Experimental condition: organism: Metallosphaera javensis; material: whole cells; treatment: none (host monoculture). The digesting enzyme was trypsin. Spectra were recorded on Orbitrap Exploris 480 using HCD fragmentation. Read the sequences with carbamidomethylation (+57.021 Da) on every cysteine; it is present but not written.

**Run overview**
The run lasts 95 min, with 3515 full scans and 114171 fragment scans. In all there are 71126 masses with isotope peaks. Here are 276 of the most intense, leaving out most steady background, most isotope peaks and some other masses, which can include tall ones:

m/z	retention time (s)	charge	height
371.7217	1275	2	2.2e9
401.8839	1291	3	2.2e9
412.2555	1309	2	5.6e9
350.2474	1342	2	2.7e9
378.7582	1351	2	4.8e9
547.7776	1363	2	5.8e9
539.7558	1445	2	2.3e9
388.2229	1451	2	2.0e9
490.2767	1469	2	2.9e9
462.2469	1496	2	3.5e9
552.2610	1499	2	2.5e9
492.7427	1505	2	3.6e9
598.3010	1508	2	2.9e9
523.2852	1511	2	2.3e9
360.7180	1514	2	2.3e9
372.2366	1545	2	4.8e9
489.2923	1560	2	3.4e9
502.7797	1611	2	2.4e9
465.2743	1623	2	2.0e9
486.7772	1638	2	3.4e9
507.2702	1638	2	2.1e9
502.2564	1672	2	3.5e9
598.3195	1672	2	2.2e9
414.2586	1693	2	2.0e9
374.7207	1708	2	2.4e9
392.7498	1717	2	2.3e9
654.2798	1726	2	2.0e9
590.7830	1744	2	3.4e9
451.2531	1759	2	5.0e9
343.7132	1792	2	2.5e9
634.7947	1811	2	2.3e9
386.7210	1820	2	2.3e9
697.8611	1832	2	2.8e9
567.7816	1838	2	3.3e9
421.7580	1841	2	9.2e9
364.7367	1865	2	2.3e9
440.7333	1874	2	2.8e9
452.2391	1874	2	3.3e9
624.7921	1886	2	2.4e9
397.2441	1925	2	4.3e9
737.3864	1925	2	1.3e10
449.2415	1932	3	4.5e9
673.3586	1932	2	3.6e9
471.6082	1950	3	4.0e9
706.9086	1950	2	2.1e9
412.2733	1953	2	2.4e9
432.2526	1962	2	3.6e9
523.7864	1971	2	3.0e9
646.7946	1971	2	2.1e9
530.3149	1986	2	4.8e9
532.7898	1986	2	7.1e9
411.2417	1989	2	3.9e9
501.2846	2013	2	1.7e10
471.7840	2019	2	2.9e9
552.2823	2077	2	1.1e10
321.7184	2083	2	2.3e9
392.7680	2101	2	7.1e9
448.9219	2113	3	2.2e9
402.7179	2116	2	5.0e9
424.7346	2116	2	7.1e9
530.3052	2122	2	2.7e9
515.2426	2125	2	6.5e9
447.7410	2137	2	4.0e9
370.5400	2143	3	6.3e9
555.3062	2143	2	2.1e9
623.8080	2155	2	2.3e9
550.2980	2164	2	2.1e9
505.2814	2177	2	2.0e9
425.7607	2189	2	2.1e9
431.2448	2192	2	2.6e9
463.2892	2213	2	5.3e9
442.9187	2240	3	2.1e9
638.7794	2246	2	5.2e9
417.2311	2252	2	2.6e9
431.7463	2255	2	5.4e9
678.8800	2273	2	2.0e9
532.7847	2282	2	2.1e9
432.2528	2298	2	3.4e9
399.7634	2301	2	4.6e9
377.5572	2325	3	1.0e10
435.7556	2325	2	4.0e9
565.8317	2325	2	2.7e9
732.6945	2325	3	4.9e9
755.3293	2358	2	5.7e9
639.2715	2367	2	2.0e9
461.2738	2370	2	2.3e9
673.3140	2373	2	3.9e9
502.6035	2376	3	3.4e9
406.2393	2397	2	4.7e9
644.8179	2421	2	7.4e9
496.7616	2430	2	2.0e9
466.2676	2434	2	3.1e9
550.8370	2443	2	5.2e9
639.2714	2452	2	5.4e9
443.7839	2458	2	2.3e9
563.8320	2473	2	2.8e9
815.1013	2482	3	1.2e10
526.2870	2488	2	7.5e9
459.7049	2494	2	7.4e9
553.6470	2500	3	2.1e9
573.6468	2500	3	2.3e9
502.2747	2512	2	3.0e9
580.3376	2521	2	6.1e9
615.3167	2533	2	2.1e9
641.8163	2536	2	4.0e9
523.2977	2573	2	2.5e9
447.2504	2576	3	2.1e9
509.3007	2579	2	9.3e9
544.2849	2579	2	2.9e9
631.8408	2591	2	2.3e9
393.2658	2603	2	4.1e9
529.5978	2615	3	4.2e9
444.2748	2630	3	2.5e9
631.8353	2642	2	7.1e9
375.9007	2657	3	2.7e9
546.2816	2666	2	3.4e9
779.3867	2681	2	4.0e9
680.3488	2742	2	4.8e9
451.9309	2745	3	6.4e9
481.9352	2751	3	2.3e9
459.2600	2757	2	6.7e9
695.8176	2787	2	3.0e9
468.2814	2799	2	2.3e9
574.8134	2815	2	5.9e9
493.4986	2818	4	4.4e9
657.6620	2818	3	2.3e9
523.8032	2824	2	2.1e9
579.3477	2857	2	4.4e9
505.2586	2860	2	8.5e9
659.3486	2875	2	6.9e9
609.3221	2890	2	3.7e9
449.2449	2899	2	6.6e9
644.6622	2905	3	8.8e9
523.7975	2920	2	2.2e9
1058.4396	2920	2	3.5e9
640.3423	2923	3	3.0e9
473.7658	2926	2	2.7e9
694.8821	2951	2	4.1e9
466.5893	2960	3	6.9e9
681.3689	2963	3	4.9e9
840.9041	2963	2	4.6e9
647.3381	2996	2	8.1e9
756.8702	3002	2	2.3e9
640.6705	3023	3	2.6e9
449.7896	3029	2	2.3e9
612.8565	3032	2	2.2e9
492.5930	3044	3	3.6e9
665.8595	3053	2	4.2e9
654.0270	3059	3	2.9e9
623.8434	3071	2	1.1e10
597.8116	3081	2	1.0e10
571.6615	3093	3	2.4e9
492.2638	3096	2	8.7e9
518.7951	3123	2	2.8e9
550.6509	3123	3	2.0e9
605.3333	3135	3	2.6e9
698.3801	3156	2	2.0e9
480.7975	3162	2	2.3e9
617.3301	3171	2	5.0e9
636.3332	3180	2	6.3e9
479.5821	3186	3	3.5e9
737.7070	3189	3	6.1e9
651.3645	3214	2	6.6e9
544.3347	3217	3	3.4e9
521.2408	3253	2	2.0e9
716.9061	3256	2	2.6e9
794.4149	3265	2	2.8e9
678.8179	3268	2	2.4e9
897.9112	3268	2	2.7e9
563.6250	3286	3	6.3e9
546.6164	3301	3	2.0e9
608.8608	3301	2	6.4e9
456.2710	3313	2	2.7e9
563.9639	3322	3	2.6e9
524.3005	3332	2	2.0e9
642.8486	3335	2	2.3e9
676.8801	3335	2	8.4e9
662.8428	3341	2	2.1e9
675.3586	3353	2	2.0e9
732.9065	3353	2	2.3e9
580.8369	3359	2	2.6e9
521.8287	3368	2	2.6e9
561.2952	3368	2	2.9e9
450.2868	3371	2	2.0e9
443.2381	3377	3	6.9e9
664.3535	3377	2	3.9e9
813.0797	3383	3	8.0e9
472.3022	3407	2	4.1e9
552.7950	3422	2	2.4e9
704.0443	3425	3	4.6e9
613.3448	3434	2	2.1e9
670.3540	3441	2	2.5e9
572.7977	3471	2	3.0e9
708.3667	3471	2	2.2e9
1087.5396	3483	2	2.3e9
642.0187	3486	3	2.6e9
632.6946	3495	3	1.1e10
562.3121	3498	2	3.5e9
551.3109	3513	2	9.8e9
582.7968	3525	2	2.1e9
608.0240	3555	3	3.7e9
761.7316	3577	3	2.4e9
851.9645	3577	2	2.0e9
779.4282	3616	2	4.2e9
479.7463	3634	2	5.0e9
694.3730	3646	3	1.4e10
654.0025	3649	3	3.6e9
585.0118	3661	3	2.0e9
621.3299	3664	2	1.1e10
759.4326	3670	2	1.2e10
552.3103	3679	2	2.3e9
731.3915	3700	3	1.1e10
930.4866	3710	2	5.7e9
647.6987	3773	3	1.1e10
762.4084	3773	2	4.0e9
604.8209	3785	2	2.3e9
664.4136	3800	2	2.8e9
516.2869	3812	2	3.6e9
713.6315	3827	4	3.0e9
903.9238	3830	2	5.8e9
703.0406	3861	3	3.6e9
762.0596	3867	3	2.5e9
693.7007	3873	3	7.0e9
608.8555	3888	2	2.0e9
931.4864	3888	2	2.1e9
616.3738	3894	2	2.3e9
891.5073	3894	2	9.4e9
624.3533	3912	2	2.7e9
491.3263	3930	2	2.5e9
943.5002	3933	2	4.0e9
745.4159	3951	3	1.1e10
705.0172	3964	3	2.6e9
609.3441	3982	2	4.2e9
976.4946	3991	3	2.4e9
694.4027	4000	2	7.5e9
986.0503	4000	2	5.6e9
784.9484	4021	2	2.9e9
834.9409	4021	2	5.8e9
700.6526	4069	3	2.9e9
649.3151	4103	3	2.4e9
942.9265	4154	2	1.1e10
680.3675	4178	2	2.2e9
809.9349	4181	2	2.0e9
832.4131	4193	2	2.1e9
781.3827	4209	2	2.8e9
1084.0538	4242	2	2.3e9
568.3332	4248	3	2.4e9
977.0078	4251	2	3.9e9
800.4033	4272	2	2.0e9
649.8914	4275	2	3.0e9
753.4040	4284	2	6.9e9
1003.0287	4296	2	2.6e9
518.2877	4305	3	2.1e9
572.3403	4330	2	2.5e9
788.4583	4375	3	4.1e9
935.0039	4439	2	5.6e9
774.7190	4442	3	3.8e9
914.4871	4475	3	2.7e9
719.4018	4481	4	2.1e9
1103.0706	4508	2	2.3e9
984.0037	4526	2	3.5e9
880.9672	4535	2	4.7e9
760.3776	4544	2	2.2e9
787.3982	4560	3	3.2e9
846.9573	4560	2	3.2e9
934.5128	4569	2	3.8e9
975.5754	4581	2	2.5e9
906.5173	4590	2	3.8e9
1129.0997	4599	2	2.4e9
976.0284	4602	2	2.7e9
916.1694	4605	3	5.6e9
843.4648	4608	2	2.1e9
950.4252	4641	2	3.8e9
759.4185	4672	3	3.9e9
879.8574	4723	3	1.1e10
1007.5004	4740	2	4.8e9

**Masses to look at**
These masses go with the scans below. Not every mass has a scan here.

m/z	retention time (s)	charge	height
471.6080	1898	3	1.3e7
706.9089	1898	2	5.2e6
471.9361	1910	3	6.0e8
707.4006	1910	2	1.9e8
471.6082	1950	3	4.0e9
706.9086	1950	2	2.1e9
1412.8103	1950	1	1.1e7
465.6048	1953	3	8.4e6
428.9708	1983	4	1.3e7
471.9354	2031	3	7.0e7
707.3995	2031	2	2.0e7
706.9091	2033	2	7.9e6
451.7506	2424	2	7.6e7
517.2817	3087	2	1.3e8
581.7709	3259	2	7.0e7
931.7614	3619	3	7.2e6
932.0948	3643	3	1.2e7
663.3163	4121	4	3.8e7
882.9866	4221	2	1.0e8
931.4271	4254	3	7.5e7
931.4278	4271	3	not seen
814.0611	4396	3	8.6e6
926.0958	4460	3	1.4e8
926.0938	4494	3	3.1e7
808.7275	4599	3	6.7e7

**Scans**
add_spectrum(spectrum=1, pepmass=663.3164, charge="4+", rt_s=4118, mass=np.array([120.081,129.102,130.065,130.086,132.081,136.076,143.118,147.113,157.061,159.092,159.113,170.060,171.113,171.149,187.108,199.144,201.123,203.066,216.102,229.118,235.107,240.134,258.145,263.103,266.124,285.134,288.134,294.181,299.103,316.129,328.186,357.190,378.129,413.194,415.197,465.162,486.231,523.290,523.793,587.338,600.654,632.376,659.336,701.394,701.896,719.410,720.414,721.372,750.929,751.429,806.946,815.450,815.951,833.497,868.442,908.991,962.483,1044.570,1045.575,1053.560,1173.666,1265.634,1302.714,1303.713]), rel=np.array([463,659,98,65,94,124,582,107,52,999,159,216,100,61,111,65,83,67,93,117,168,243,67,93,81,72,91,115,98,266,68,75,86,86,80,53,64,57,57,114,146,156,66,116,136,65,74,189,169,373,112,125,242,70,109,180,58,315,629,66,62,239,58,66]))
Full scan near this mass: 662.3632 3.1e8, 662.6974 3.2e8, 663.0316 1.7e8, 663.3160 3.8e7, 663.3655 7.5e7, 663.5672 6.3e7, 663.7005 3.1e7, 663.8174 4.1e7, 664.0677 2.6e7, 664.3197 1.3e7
Matched peaks: y1 at 147.11, y6 at 721.37, y7 at 868.44, y9 at 1053.56, y11 at 1265.63, y16 2+ at 962.48, b2 at 187.11, y1-H2O at 129.10, y1-NH3 at 130.09, y2-NH3 at 201.12, a2 at 159.11, F immonium at 120.08, Y immonium at 136.08
First choice: VSDFDYFVFHQPN[Deamidated]GKFPFQMAK
Reliability: fairly confident

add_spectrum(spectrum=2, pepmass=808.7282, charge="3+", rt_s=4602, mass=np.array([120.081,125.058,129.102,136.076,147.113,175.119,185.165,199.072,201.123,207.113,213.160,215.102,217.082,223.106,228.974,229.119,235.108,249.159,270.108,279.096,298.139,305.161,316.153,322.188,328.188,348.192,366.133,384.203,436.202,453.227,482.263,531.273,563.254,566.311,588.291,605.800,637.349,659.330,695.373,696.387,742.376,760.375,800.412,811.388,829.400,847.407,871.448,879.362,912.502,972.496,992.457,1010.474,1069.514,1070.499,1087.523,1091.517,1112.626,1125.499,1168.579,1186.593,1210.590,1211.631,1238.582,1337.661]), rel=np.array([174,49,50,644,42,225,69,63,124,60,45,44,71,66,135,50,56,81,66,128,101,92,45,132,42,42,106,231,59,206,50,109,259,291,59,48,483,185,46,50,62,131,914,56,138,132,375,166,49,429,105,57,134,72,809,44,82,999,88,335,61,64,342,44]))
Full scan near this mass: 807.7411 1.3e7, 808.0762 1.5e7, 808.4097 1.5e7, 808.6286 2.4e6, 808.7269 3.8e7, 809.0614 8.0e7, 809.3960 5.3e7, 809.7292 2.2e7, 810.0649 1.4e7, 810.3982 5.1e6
Matched peaks: y1 at 175.12, y2 at 322.19, y3 at 453.23, y4 at 566.31, y5 at 637.35, y6 at 800.41, y7 at 871.45, y8 at 972.50, y9 at 1087.52, y10 at 1186.59, b3 at 384.20, b4 at 531.27, b5 at 588.29, b6 at 659.33, b7 at 760.38, b8 at 847.41, b9 at 1010.47, b10 at 1125.50, b10 2+ at 563.25, b11 at 1238.58, b12 at 1337.66, y2-NH3 at 305.16, y3-NH3 at 436.20, y9-H2O at 1069.51, y9-NH3 at 1070.50, y10-H2O at 1168.58, b8-H2O at 829.40, b9-H2O at 992.46, a11 at 1210.59, IV-CO internal at 185.17, DT-H2O internal at 199.07, DI-CO internal at 201.12, AY-CO internal at 207.11, IV internal at 213.16, VD internal at 215.10, DT internal at 217.08, DI internal at 229.12, AY internal at 235.11, YD internal at 279.10, DIV internal at 328.19, YAL internal at 348.19, F immonium at 120.08, Y immonium at 136.08
First choice: FVHFGATSYDIVDTAYALMFR
Reliability: confident

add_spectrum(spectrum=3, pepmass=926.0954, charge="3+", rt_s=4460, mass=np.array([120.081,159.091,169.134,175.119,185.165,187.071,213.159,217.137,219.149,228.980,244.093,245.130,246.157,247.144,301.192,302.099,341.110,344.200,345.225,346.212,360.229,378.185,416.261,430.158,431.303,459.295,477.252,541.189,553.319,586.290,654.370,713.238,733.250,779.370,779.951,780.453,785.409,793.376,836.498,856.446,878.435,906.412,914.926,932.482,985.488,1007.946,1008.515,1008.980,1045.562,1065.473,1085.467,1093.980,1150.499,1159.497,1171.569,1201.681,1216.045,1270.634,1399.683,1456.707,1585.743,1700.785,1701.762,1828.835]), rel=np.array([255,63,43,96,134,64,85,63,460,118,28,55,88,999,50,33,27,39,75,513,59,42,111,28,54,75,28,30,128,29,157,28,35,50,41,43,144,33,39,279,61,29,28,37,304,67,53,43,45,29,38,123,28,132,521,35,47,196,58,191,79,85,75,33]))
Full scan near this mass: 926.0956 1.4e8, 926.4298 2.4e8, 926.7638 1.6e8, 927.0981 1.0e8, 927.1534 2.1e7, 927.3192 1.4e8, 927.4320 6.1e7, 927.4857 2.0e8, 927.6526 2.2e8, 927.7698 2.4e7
Matched peaks: y1 at 175.12, y2 at 246.16, y3 at 345.23, y4 at 416.26, y5 at 553.32, y6 at 654.37, y7 at 785.41, y8 at 856.45, y9 at 985.49, y10 at 1171.57, y10 2+ at 586.29, y11 at 1270.63, y12 at 1399.68, y13 at 1456.71, y14 at 1585.74, y14 2+ at 793.38, y15 at 1700.79, y16 at 1828.84, y16 2+ at 914.93, y18 2+ at 1007.95, y19 2+ at 1065.47, y20 2+ at 1093.98, y21 2+ at 1159.50, y22 2+ at 1216.05, b2 at 247.14, b3 at 346.21, b4 at 459.30, y16-NH3 2+ at 906.41, y20-NH3 2+ at 1085.47, y21-H2O 2+ at 1150.50, a2 at 219.15, a4 at 431.30, VI-CO internal at 185.17, GE internal at 187.07, VI internal at 213.16, IM-CO internal at 217.14, QD internal at 244.09, IM internal at 245.13, DGE internal at 302.10, VIM internal at 344.20, FVI internal at 360.23, DGEQ internal at 430.16, F immonium at 120.08, W immonium at 159.09
First choice: VFVIMGDGEQDEGEVWEAMTHAVAR
Reliability: confident

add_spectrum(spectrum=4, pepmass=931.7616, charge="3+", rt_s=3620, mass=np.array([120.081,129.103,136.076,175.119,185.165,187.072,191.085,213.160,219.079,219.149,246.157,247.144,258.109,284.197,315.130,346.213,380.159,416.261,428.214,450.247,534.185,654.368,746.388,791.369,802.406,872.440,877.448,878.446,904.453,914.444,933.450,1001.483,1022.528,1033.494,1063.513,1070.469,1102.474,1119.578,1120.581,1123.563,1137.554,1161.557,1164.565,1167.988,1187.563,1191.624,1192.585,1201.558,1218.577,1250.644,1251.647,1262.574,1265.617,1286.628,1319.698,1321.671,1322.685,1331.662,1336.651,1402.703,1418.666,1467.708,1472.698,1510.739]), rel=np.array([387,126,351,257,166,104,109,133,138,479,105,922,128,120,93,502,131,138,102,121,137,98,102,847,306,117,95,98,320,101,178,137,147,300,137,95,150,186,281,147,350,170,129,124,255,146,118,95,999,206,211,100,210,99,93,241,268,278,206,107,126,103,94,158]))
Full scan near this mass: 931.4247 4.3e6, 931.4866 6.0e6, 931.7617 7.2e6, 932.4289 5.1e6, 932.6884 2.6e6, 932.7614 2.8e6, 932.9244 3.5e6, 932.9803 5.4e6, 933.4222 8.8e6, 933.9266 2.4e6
Matched peaks: y1 at 175.12, y2 at 246.16, y4 at 416.26, y6 at 654.37, y8 at 872.44, y9 at 1001.48, y10 at 1187.56, y11 at 1286.63, y13 at 1472.70, b2 at 247.14, b3 at 346.21, y8-NH3 2+ at 428.21, y10-CH4SO at 1123.56, a2 at 219.15, GEQ internal at 315.13, F immonium at 120.08
First choice: VFVIMGDGEQDEGEVWEAM[Oxidation]THAVAR selected as M+1
Reliability: fairly confident

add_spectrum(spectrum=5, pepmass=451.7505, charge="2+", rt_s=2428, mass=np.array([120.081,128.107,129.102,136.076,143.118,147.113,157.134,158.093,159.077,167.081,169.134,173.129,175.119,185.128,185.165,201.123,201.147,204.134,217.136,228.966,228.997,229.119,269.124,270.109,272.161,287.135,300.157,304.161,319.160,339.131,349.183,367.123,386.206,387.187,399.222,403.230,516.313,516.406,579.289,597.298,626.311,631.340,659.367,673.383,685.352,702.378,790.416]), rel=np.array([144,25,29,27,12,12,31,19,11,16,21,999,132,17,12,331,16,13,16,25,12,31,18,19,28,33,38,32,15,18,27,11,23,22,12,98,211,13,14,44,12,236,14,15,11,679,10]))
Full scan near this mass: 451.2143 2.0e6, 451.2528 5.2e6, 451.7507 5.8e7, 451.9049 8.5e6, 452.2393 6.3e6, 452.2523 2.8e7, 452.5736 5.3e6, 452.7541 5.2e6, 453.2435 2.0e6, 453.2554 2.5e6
Matched peaks: y1 at 175.12, y2 at 304.16, y3 at 403.23, y4 at 516.31, y5 at 631.34, y6 at 702.38, b2 at 201.12, b3 at 272.16, b4 at 387.19, y1-NH3 at 158.09, y2-NH3 at 287.14, y3-NH3 at 386.21, y6-NH3 at 685.35, a2 at 173.13, LA-CO internal at 157.13, LA internal at 185.13, DI internal at 229.12, LAD internal at 300.16, ADIV internal at 399.22
First choice: SLADIVER
Reliability: confident

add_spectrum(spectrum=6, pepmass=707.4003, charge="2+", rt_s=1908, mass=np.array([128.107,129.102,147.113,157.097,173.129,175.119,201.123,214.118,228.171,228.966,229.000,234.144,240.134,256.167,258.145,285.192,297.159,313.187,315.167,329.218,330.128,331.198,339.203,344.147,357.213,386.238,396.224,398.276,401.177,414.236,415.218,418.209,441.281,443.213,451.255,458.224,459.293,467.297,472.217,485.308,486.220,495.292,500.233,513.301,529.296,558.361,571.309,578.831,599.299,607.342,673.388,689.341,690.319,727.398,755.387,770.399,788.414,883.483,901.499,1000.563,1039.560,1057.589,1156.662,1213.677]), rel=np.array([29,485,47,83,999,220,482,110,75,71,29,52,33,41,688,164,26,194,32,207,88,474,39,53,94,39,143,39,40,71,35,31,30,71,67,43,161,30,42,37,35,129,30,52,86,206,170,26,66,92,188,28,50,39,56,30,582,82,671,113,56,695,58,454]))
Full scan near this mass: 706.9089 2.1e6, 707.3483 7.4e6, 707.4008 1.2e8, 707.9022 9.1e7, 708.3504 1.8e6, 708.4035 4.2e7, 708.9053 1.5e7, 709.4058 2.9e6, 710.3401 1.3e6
Matched peaks: y1 at 147.11, y2 at 234.14, y3 at 331.20, y4 at 459.29, y5 at 558.36, y6 at 673.39, y7 at 788.41, y8 at 901.50, y8 2+ at 451.26, y9 at 1000.56, y10 at 1057.59, y10 2+ at 529.30, y11 at 1156.66, y11 2+ at 578.83, y12 at 1213.68, y12 2+ at 607.34, b2 at 201.12, b3 at 258.15, b4 at 357.21, b5 at 414.24, b6 at 513.30, y1-H2O at 129.10, y3-H2O at 313.19, y4-H2O at 441.28, y7-H2O at 770.40, y8-H2O at 883.48, b3-H2O at 240.13, b4-H2O at 339.20, b5-H2O at 396.22, b6-H2O at 495.29, a2 at 173.13, a4 at 329.22, a5 at 386.24, a6 at 485.31, VG internal at 157.10, GVG internal at 214.12, VK internal at 228.17, VGV internal at 256.17, N[Deamidated]DV internal at 330.13, IN[Deamidated]D internal at 344.15, VIN[Deamidated]D internal at 443.21, N[Deamidated]DVK internal at 458.22
First choice: TVGVGVIN[Deamidated]DVKPSK
Reliability: confident

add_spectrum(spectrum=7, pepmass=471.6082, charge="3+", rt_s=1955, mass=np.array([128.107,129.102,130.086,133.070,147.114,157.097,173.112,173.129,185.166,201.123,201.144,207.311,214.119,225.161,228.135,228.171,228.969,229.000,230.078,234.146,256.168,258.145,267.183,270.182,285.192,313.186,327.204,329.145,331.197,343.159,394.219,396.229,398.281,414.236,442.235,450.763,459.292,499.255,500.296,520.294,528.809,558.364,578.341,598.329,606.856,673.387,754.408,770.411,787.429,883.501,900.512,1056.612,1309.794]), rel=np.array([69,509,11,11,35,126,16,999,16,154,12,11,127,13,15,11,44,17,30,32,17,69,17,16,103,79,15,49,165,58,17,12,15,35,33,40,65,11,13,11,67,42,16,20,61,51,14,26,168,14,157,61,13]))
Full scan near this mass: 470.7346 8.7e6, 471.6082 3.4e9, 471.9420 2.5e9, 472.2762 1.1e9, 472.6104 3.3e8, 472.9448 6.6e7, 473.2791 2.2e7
Compared with scan 6, this peptide measures about 0.98 Da lighter. The peaks in common include scan 6's b3, b5, y1, y2, y3, y4, y5 and y6. Shifted by that mass, divided by the ion's charge: that scan's y7 to 787.43, y8 to 900.51, y8 2+ to 450.76, y10 to 1056.61, y10 2+ to 528.81.
Matched peaks: y1 at 147.11, y2 at 234.15, y3 at 331.20, y4 at 459.29, y5 at 558.36, y6 at 673.39, y7 at 787.43, y7 2+ at 394.22, y8 at 900.51, y8 2+ at 450.76, y9 2+ at 500.30, y10 at 1056.61, y10 2+ at 528.81, y11 2+ at 578.34, y12 2+ at 606.86, b2 at 201.12, b3 at 258.15, b5 at 414.24, y1-H2O at 129.10, y1-NH3 at 130.09, y3-H2O at 313.19, y3-H2O 2+ at 157.10, y7-NH3 at 770.41, y8-NH3 at 883.50, y10-NH3 2+ at 520.29, y12-NH3 2+ at 598.33, b5-H2O at 396.23, a2 at 173.13, GVG internal at 214.12, IN internal at 228.14, VK internal at 228.17, ND internal at 230.08, VGV internal at 256.17, GVI internal at 270.18, VIN internal at 327.20, NDV internal at 329.15
First choice: TVGVGVINDVKPSK
Reliability: confident

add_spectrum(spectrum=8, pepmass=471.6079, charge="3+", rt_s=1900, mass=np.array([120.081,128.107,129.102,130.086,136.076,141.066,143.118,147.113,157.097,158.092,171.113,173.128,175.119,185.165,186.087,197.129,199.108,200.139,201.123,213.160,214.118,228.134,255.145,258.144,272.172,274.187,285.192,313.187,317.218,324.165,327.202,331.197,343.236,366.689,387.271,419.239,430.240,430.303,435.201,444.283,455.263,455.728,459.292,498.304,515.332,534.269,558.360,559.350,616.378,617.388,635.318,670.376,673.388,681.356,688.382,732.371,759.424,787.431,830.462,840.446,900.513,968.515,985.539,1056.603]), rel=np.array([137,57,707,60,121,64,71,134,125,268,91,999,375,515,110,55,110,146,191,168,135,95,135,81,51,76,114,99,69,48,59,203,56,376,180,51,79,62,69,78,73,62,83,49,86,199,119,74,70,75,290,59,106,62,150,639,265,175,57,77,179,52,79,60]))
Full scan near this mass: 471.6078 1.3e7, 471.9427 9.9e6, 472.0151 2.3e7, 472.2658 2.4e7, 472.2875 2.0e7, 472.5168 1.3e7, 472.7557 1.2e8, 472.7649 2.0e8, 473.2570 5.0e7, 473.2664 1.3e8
The same precursor as scan 7. Shared peaks include that scan's y1, y3, y4, y5, y6, y7, y8 and y10.
Matched peaks: y1 at 147.11, y3 at 331.20, y4 at 459.29, y5 at 558.36, y6 at 673.39, y7 at 787.43, y8 at 900.51, y10 at 1056.60, b2 at 201.12, b3 at 258.14, y1-H2O at 129.10, y1-NH3 at 130.09, y3-H2O at 313.19, y3-H2O 2+ at 157.10, a2 at 173.13, GVG internal at 214.12, VIN internal at 327.20
First choice: TVGVGVINDVKPSK
Reliability: confident

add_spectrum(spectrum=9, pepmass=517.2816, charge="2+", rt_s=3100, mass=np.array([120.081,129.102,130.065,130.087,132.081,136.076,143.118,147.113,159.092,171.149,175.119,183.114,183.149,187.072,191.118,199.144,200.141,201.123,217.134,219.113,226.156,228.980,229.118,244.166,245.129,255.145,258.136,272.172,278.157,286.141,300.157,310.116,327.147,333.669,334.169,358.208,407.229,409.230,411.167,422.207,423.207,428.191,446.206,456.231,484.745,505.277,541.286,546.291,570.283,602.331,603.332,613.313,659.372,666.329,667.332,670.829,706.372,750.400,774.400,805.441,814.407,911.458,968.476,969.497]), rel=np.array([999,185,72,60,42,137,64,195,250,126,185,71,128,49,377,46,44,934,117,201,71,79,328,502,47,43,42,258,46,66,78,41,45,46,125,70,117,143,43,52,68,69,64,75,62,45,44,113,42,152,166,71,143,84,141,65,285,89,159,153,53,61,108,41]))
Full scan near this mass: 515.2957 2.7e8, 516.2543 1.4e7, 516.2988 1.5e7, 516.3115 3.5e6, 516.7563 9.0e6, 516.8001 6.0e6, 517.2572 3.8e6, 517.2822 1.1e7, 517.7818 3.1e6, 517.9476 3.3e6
Matched peaks: y1 at 147.11, y2 at 244.17, y3 at 407.23, y6 at 706.37, y7 at 805.44, b2 at 229.12, y1-H2O at 129.10, y1-NH3 at 130.09, y2-H2O at 226.16, a2 at 201.12, VGE internal at 286.14, GEI internal at 300.16, Y immonium at 136.08
First choice: DLVGEIYPK
Reliability: confident

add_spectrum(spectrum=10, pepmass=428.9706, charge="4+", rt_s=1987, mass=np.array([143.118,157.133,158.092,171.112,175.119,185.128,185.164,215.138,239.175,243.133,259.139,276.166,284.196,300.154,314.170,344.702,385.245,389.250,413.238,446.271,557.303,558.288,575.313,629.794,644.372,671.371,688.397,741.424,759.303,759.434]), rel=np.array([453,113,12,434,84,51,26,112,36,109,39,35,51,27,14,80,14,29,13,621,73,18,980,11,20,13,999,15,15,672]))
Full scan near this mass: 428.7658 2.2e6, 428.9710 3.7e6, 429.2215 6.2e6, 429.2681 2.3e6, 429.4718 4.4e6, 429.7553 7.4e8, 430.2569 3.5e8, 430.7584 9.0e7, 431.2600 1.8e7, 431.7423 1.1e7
Matched peaks: y1 at 175.12, y11 2+ at 629.79, y1-NH3 at 158.09, a2 at 185.16
First choice: VLLESLDEHEMGGKR
Reliability: tentative

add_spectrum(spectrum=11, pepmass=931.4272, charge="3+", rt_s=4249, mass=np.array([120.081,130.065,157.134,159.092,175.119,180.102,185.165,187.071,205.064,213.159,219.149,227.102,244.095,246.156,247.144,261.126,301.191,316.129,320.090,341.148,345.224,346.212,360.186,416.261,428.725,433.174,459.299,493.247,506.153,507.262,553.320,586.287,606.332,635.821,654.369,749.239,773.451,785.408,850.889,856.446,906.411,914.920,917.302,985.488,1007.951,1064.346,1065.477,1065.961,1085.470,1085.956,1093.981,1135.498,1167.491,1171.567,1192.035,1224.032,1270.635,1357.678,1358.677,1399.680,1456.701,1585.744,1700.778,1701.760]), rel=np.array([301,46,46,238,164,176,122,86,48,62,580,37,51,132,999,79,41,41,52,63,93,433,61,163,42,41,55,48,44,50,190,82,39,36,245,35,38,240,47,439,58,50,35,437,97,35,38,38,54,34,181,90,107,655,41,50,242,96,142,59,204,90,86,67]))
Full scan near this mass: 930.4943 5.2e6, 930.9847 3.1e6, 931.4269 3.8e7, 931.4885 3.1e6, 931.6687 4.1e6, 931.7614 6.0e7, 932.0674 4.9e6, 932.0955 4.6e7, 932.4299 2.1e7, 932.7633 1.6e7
Relative to scan 3, the neutral mass is about 16.00 Da heavier. Shared peaks include that scan's y11, y12, y13, y14, y15, y16 2+, y18 2+ and y20 2+. Moved by the same mass, divided by the ion's charge: that scan's y21 2+ to 1167.49, y22 2+ to 1224.03.
Matched peaks: y1 at 175.12, y2 at 246.16, y3 at 345.22, y4 at 416.26, y5 at 553.32, y6 at 654.37, y7 at 785.41, y8 at 856.45, y8 2+ at 428.73, y9 at 985.49, y9 2+ at 493.25, y10 at 1171.57, y10 2+ at 586.29, y11 at 1270.64, y11 2+ at 635.82, y12 at 1399.68, y13 at 1456.70, y14 at 1585.74, y15 at 1700.78, y15 2+ at 850.89, y16 2+ at 914.92, y18 2+ at 1007.95, y20 2+ at 1093.98, y21 2+ at 1167.49, y22 2+ at 1224.03, b2 at 247.14, b3 at 346.21, b4 at 459.30, b5 at 606.33, y16-NH3 2+ at 906.41, y20-NH3 2+ at 1085.47, y21-CH4SO 2+ at 1135.50, y22-CH4SO 2+ at 1192.04, a2 at 219.15, VI-CO internal at 185.17, GE internal at 187.07, M[Oxidation]G internal at 205.06, VI internal at 213.16, QD internal at 244.10, IM[Oxidation] internal at 261.13, WE internal at 316.13, M[Oxidation]GD internal at 320.09, IM[Oxidation]GD internal at 433.17, FVIM[Oxidation] internal at 507.26, F immonium at 120.08, W immonium at 159.09
First choice: VFVIM[Oxidation]GDGEQDEGEVWEAMTHAVAR
Reliability: confident

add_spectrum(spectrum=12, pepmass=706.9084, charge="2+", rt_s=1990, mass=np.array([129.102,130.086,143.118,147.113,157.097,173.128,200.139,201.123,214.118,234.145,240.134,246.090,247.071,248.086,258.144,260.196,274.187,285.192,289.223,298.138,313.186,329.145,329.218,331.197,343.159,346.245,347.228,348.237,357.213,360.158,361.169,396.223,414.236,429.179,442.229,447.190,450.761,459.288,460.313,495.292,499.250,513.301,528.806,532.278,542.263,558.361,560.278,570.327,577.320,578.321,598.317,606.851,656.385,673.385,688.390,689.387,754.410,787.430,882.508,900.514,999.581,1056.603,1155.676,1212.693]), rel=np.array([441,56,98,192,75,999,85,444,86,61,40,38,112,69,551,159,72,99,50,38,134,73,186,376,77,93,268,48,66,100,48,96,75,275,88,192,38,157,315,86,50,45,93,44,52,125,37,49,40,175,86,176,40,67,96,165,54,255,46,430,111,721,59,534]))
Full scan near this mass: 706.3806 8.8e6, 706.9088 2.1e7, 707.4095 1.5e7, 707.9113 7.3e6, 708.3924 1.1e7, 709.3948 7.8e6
The same neutral mass as scan 8, in a different charge state. The peaks in common include that scan's y1, y3, y4, y5, y6, y7, y8 and y10.
Matched peaks: y1 at 147.11, y2 at 234.15, y3 at 331.20, y4 at 459.29, y5 at 558.36, y6 at 673.39, y7 at 787.43, y8 at 900.51, y8 2+ at 450.76, y9 at 999.58, y10 at 1056.60, y10 2+ at 528.81, y11 at 1155.68, y12 at 1212.69, y12 2+ at 606.85, y13 2+ at 656.39, b2 at 201.12, b3 at 258.14, b4 at 357.21, b5 at 414.24, b6 at 513.30, y1-H2O at 129.10, y1-NH3 at 130.09, y3-H2O at 313.19, y8-H2O at 882.51, b3-H2O at 240.13, b5-H2O at 396.22, b6-H2O at 495.29, a2 at 173.13, a4 at 329.22, VG internal at 157.10, GVG internal at 214.12, NDV internal at 329.15, IND internal at 343.16, VIND internal at 442.23
First choice: TVGVGVINDVKPSK
Reliability: confident

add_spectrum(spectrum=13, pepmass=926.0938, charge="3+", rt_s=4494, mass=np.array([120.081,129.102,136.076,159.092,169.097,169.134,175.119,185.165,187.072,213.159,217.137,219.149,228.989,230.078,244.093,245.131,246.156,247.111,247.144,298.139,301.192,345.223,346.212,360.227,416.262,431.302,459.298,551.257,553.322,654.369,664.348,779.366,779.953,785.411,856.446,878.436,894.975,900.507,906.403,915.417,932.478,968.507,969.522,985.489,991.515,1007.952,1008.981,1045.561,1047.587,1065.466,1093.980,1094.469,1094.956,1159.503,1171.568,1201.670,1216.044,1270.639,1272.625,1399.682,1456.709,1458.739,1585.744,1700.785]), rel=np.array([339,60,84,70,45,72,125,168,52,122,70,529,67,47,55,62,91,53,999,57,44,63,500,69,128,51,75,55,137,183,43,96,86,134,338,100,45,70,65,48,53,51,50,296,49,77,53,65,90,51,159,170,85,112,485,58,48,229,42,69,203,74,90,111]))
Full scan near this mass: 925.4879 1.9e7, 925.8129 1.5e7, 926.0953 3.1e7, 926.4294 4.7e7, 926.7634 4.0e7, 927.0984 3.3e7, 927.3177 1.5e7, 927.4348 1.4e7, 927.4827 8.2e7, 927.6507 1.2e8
The same precursor as scan 3. Recurring here: scan 3's y13, y14, y15, y18 2+, y19 2+, y20 2+, y21 2+ and y22 2+.
Matched peaks: y1 at 175.12, y2 at 246.16, y3 at 345.22, y4 at 416.26, y5 at 553.32, y6 at 654.37, y7 at 785.41, y8 at 856.45, y9 at 985.49, y10 at 1171.57, y11 at 1270.64, y12 at 1399.68, y13 at 1456.71, y14 at 1585.74, y15 at 1700.79, y18 2+ at 1007.95, y19 2+ at 1065.47, y20 2+ at 1093.98, y21 2+ at 1159.50, y22 2+ at 1216.04, b2 at 247.14, b3 at 346.21, b4 at 459.30, y16-NH3 2+ at 906.40, a2 at 219.15, a4 at 431.30, VI-CO internal at 185.17, GE internal at 187.07, VI internal at 213.16, IM-CO internal at 217.14, GDG internal at 230.08, QD internal at 244.09, IM internal at 245.13, FVI internal at 360.23, F immonium at 120.08, W immonium at 159.09
First choice: VFVIMGDGEQDEGEVWEAMTHAVAR
Reliability: confident

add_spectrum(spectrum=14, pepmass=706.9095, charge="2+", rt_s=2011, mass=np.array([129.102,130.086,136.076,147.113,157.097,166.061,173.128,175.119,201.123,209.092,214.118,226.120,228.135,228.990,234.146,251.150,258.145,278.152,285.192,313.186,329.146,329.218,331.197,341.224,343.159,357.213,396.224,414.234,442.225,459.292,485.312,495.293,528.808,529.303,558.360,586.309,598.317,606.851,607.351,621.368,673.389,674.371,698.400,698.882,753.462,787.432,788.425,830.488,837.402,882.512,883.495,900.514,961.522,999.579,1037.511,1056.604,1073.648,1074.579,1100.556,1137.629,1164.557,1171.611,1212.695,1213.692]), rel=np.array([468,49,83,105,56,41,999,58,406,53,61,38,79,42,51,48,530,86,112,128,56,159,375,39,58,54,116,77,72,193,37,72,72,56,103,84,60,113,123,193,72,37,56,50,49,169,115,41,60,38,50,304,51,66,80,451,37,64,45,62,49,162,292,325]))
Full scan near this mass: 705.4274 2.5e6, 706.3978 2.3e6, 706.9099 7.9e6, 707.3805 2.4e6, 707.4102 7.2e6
The same neutral mass as scan 7, at another charge. The peaks in common include that scan's y4, y5, y6, y7, y8, y10, y10 2+ and y12 2+.
Matched peaks: y1 at 147.11, y2 at 234.15, y3 at 331.20, y4 at 459.29, y5 at 558.36, y6 at 673.39, y7 at 787.43, y8 at 900.51, y9 at 999.58, y10 at 1056.60, y10 2+ at 528.81, y12 at 1212.70, y12 2+ at 606.85, b2 at 201.12, b3 at 258.15, b4 at 357.21, b5 at 414.23, y1-H2O at 129.10, y1-NH3 at 130.09, y3-H2O at 313.19, y8-H2O at 882.51, y8-NH3 at 883.50, b5-H2O at 396.22, b6-H2O at 495.29, a2 at 173.13, a4 at 329.22, precursor-NH3 2+ at 698.40, VG internal at 157.10, GVG internal at 214.12, IN internal at 228.14, NDV internal at 329.15, IND internal at 343.16, y12 2+ isotope at 607.35, y12 isotope at 1213.69
First choice: TVGVGVINDVKPSK
Reliability: confident

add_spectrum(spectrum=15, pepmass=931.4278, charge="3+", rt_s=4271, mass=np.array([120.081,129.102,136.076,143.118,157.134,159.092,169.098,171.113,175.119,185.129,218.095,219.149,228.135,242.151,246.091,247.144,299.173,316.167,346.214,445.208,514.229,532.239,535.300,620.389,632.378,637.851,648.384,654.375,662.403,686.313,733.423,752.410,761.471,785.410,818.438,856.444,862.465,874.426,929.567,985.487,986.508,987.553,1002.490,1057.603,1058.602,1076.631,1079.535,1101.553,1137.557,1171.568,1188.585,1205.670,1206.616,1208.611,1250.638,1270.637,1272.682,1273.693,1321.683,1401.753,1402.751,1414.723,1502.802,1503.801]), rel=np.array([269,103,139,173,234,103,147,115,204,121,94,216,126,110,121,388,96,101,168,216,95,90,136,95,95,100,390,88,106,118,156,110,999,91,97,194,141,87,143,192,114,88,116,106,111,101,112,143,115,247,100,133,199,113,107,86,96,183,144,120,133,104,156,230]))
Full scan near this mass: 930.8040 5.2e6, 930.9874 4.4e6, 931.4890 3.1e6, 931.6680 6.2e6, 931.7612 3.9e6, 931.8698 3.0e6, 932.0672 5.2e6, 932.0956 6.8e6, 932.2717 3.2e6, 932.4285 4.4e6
Same precursor as scan 11 and at about the same time. Shared peaks include scan 11's b3, y1, y6, y7, y8, y9, y10 and y11.
Matched peaks: y1 at 175.12, y6 at 654.38, y7 at 785.41, y8 at 856.44, y9 at 985.49, y10 at 1171.57, y11 at 1270.64, b2 at 247.14, b3 at 346.21, a2 at 219.15, AVA internal at 242.15, F immonium at 120.08, W immonium at 159.09
First choice: VFVIM[Oxidation]GDGEQDEGEVWEAMTHAVAR
Reliability: fairly confident

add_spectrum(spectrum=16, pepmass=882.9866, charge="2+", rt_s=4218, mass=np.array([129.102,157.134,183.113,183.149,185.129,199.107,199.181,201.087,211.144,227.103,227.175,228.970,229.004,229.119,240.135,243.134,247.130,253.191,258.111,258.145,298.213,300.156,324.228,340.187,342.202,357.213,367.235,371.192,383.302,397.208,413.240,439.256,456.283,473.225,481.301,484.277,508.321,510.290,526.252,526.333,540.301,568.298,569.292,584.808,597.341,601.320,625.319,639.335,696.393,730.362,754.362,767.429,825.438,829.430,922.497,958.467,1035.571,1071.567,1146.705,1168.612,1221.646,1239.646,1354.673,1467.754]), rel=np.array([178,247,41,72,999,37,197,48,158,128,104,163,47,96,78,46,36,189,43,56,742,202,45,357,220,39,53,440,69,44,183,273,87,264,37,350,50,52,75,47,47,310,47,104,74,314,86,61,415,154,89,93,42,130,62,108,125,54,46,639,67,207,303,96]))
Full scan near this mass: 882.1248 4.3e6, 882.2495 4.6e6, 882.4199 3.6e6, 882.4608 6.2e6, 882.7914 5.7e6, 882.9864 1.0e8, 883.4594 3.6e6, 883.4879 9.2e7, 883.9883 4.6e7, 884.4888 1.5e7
Matched peaks: y2 at 247.13, y4 at 473.23, y5 at 601.32, y6 at 730.36, y7 at 829.43, y8 at 958.47, y9 at 1071.57, y10 at 1168.61, y10 2+ at 584.81, y11 at 1239.65, y12 at 1354.67, y13 at 1467.75, b2 at 185.13, b3 at 298.21, y2-H2O at 229.12, y11-H2O at 1221.65, a2 at 157.13, PL-CO internal at 183.15, PE-CO internal at 199.11, LI-CO internal at 199.18, PL internal at 211.14, PE internal at 227.10, LI internal at 227.18, EK-H2O internal at 240.14, LE internal at 243.13, EK internal at 258.15, IDA internal at 300.16, PLE internal at 340.19, LID internal at 342.20, VEK internal at 357.21, IDAP internal at 397.21, ALID internal at 413.24, PLEV internal at 439.26, PLEVE internal at 568.30, PLEVEK internal at 696.39
First choice: IALIDAPLEVEKPELD
Reliability: confident

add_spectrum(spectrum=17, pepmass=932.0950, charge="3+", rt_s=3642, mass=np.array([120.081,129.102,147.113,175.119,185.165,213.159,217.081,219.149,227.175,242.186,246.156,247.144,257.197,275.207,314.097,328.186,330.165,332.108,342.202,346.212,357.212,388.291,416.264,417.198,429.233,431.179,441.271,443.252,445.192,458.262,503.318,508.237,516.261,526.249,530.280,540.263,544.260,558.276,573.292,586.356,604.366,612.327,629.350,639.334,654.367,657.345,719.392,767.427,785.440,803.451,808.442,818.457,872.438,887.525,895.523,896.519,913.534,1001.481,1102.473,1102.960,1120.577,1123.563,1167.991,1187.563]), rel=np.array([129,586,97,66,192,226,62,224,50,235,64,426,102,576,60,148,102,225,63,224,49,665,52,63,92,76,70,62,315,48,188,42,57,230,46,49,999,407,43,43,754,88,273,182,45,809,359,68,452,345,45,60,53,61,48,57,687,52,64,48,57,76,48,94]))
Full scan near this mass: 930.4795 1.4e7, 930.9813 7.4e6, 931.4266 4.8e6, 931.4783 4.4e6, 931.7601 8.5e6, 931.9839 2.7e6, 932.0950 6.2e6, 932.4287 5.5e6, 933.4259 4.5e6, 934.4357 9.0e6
Matched peaks: y1 at 175.12, y2 at 246.16, y4 at 416.26, y6 at 654.37, y8 at 872.44, y9 at 1001.48, y10 at 1187.56, b2 at 247.14, b3 at 346.21, y8-CH4SO at 808.44, y10-CH4SO at 1123.56, b6-H2O at 629.35, a2 at 219.15, F immonium at 120.08
First choice: VFVIMGDGEQDEGEVWEAM[Oxidation]THAVAR selected as M+2
Reliability: fairly confident

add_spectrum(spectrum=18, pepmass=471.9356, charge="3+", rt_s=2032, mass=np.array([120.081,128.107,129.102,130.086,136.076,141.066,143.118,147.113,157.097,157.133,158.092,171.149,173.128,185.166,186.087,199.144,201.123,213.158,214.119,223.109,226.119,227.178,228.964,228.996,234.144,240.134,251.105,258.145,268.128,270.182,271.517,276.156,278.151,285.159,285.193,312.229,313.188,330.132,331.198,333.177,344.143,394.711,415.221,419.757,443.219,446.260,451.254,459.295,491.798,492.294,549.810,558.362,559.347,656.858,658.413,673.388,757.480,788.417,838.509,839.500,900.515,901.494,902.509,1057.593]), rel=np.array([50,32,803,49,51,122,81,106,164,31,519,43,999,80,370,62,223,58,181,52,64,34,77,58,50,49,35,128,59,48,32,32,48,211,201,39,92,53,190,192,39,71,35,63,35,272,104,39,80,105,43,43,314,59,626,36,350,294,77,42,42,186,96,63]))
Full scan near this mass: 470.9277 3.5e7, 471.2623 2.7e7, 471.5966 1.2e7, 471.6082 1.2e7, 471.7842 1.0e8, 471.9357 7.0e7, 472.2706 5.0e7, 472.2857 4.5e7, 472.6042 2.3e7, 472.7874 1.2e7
The same neutral mass as scan 6, at another charge, but 2 min later. The peaks in common include that scan's y3, y4, y5, y6, y7, y8, y8 2+ and y10.
Matched peaks: y1 at 147.11, y2 at 234.14, y3 at 331.20, y4 at 459.30, y5 at 558.36, y6 at 673.39, y7 at 788.42, y7 2+ at 394.71, y8 at 901.49, y8 2+ at 451.25, y10 at 1057.59, b2 at 201.12, b3 at 258.15, y1-H2O at 129.10, y1-NH3 at 130.09, y3-H2O at 313.19, y3-H2O 2+ at 157.10, b3-H2O at 240.13, a2 at 173.13, GVG internal at 214.12, GVI internal at 270.18, N[Deamidated]DV internal at 330.13, IN[Deamidated]D internal at 344.14
First choice: TVGVGVIN[Deamidated]DVKPSK
Reliability: confident

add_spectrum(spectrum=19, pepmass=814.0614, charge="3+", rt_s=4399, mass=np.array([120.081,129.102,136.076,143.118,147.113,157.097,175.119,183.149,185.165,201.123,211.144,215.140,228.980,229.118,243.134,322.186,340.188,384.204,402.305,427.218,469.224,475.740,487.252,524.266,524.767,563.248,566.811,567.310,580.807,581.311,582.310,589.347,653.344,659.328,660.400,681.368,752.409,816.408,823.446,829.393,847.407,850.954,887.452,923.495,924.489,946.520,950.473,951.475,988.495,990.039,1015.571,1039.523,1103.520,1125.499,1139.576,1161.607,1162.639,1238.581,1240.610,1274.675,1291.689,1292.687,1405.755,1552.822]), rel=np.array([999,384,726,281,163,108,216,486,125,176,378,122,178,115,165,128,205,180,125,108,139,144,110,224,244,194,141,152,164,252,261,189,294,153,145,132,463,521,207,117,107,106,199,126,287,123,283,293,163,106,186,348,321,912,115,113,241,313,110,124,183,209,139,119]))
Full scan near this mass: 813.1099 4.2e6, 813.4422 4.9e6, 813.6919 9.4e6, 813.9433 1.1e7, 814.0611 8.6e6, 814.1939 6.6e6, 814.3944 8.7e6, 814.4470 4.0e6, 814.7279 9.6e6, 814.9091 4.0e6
Relative to scan 2, the neutral mass is about 16.00 Da heavier. Recurring here: scan 2's b3, b6, b8, b10, b10 2+, b11, y1 and y2. Moved by the same mass: scan 2's y3 to 469.22, y4 to 582.31, y5 to 653.34, y6 to 816.41, y7 to 887.45.
Matched peaks: y1 at 175.12, y2 at 322.19, y3 at 469.22, y4 at 582.31, y5 at 653.34, y6 at 816.41, y7 at 887.45, y8 at 988.50, y9 at 1103.52, b3 at 384.20, b6 at 659.33, b8 at 847.41, b10 at 1125.50, b10 2+ at 563.25, b11 at 1238.58, y5-CH4SO at 589.35, y6-CH4SO at 752.41, y7-CH4SO at 823.45, y8-CH4SO at 924.49, y9-CH4SO at 1039.52, b8-H2O at 829.39, DI-CO internal at 201.12, DI internal at 229.12, F immonium at 120.08, Y immonium at 136.08
First choice: FVHFGATSYDIVDTAYALM[Oxidation]FR
Reliability: confident

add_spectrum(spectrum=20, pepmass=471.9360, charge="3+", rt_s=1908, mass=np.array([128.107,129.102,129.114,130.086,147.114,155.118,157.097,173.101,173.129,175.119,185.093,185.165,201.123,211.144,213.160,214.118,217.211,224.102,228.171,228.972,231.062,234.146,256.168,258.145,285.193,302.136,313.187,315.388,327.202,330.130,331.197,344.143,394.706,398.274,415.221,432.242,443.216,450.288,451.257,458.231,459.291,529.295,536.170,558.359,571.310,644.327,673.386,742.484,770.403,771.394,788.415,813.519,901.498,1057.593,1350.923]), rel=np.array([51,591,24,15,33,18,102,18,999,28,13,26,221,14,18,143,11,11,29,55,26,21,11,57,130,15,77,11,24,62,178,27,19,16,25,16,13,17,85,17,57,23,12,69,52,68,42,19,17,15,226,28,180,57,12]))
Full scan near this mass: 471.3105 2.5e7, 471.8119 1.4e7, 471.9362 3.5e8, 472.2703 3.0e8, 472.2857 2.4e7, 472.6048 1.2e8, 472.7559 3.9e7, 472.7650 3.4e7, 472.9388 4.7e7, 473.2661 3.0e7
Same neutral mass as scan 6, at another charge and at about the same time. Recurring here: that scan's y4, y5, y6, y7, y8, y8 2+, y10 and y10 2+.
Matched peaks: y1 at 147.11, y2 at 234.15, y3 at 331.20, y4 at 459.29, y5 at 558.36, y6 at 673.39, y7 at 788.42, y7 2+ at 394.71, y8 at 901.50, y8 2+ at 451.26, y10 at 1057.59, y10 2+ at 529.30, b2 at 201.12, b3 at 258.15, y1-H2O at 129.10, y1-NH3 at 130.09, y3-H2O at 313.19, y3-H2O 2+ at 157.10, y7-H2O at 770.40, y7-NH3 at 771.39, a2 at 173.13, PS internal at 185.09, VI-CO internal at 185.17, VI internal at 213.16, GVG internal at 214.12, VK internal at 228.17, N[Deamidated]D internal at 231.06, N[Deamidated]DV internal at 330.13, IN[Deamidated]D internal at 344.14, VIN[Deamidated]D internal at 443.22
First choice: TVGVGVIN[Deamidated]DVKPSK
Reliability: confident

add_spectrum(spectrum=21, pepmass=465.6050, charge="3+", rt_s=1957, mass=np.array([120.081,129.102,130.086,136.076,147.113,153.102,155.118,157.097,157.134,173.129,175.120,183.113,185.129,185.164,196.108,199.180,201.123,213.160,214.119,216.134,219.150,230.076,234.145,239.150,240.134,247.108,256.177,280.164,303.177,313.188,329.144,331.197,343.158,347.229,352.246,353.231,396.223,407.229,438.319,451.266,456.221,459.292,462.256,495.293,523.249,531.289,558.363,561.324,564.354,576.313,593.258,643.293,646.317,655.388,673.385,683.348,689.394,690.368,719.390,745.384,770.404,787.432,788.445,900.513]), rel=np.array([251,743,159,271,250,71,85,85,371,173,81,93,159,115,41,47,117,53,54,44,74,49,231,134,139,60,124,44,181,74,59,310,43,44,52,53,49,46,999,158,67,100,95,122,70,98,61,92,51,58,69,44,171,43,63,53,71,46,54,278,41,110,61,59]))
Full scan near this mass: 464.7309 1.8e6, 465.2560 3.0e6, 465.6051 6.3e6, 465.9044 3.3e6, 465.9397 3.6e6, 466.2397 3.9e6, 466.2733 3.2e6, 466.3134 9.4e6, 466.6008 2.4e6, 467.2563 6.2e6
Compared with scan 8, the neutral mass is about 18.01 Da lighter. The peaks in common include scan 8's y1, y3, y4, y5, y6, y7 and y8. Moved by the same mass: scan 8's b2 to 183.11, b3 to 240.13.
Matched peaks: y1 at 147.11, y2 at 234.15, y3 at 331.20, y4 at 459.29, y5 at 558.36, y6 at 673.39, y7 at 787.43, y8 at 900.51, b2 at 183.11, b3 at 240.13, b5 at 396.22, b6 at 495.29, y1-H2O at 129.10, y1-NH3 at 130.09, y2-H2O at 216.13, y3-H2O at 313.19, y3-H2O 2+ at 157.10, y7-NH3 at 770.40, a2 at 155.12, GVG internal at 214.12, NDV internal at 329.14, IND internal at 343.16
First choice: T[Dehydrated]VGVGVINDVKPSK
Reliability: leaning

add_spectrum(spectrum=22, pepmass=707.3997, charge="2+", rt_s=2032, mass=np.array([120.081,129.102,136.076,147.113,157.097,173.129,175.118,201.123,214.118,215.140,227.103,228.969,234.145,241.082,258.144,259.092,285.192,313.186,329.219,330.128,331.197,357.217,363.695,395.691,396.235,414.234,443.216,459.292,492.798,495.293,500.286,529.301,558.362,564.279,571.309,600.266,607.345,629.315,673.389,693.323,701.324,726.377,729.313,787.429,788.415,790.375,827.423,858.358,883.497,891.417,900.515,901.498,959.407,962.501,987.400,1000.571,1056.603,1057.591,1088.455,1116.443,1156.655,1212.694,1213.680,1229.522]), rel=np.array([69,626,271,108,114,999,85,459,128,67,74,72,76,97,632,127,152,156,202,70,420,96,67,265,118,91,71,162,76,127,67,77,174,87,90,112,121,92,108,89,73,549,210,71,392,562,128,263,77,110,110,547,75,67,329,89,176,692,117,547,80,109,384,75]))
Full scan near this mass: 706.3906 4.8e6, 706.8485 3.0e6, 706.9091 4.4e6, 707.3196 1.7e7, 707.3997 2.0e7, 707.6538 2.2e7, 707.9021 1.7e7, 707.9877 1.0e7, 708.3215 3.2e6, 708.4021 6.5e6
The same neutral mass as scan 18, in a different charge state and at about the same time. Shared peaks include scan 18's y2, y3, y4, y5, y6, y7, y8 and y10.
Matched peaks: y1 at 147.11, y2 at 234.15, y3 at 331.20, y4 at 459.29, y5 at 558.36, y6 at 673.39, y7 at 788.42, y8 at 901.50, y9 at 1000.57, y10 at 1057.59, y10 2+ at 529.30, y11 at 1156.66, y12 at 1213.68, y12 2+ at 607.35, b2 at 201.12, b3 at 258.14, b4 at 357.22, b5 at 414.23, y1-H2O at 129.10, y3-H2O at 313.19, y8-H2O at 883.50, b6-H2O at 495.29, a2 at 173.13, a4 at 329.22, VG internal at 157.10, GVG internal at 214.12, N[Deamidated]DV internal at 330.13, VIN[Deamidated]D internal at 443.22
First choice: TVGVGVIN[Deamidated]DVKPSK
Reliability: confident

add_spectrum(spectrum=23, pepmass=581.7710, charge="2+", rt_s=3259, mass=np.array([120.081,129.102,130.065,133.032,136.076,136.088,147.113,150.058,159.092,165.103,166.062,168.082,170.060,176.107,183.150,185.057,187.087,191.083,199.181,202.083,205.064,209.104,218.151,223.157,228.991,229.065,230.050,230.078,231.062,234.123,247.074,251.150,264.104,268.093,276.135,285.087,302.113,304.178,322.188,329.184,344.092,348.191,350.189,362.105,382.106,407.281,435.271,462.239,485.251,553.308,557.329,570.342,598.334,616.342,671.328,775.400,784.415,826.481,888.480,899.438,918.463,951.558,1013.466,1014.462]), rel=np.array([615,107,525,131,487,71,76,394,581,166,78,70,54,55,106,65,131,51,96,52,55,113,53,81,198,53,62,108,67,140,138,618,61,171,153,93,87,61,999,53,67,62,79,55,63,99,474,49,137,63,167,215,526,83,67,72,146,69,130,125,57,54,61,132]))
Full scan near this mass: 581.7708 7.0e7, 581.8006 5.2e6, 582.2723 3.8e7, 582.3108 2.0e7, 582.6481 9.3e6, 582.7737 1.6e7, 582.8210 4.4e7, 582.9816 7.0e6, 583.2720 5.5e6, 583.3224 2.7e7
Matched peaks: y1 at 150.06, y2 at 264.10, b2 at 251.15, b3 at 322.19, b4 at 435.27, b5 at 598.33, b6 at 784.42, b7 at 899.44, y2-NH3 at 247.07, y3-NH3 at 362.11, b3-H2O at 304.18, a2 at 223.16, a5 at 570.34, DN-CO internal at 202.08, HA internal at 209.10, DN internal at 230.08, WD internal at 302.11, ALY internal at 348.19, HALY internal at 485.25, Y immonium at 136.08, W immonium at 159.09
First choice: LHALYWDNM
Reliability: confident

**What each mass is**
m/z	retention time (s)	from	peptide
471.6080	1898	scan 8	TVGVGVINDVKPSK
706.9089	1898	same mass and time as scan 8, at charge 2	TVGVGVINDVKPSK
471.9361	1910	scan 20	TVGVGVIN[Deamidated]DVKPSK
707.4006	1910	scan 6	TVGVGVIN[Deamidated]DVKPSK
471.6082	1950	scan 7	TVGVGVINDVKPSK
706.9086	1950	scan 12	TVGVGVINDVKPSK
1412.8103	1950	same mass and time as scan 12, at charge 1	TVGVGVINDVKPSK
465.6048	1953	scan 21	T[Dehydrated]VGVGVINDVKPSK (uncertain)
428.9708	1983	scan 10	VLLESLDEHEMGGKR (uncertain)
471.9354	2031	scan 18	TVGVGVIN[Deamidated]DVKPSK
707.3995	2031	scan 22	TVGVGVIN[Deamidated]DVKPSK
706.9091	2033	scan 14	TVGVGVINDVKPSK
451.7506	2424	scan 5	SLADIVER
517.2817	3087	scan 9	DLVGEIYPK
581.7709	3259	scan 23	LHALYWDNM
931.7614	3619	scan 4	VFVIMGDGEQDEGEVWEAM[Oxidation]THAVAR selected as M+1
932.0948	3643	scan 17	VFVIMGDGEQDEGEVWEAM[Oxidation]THAVAR selected as M+2
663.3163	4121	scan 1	VSDFDYFVFHQPN[Deamidated]GKFPFQMAK
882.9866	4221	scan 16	IALIDAPLEVEKPELD
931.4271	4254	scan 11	VFVIM[Oxidation]GDGEQDEGEVWEAMTHAVAR
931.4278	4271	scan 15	VFVIM[Oxidation]GDGEQDEGEVWEAMTHAVAR
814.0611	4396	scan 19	FVHFGATSYDIVDTAYALM[Oxidation]FR
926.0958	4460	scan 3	VFVIMGDGEQDEGEVWEAMTHAVAR
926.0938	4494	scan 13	VFVIMGDGEQDEGEVWEAMTHAVAR
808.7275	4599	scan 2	FVHFGATSYDIVDTAYALMFR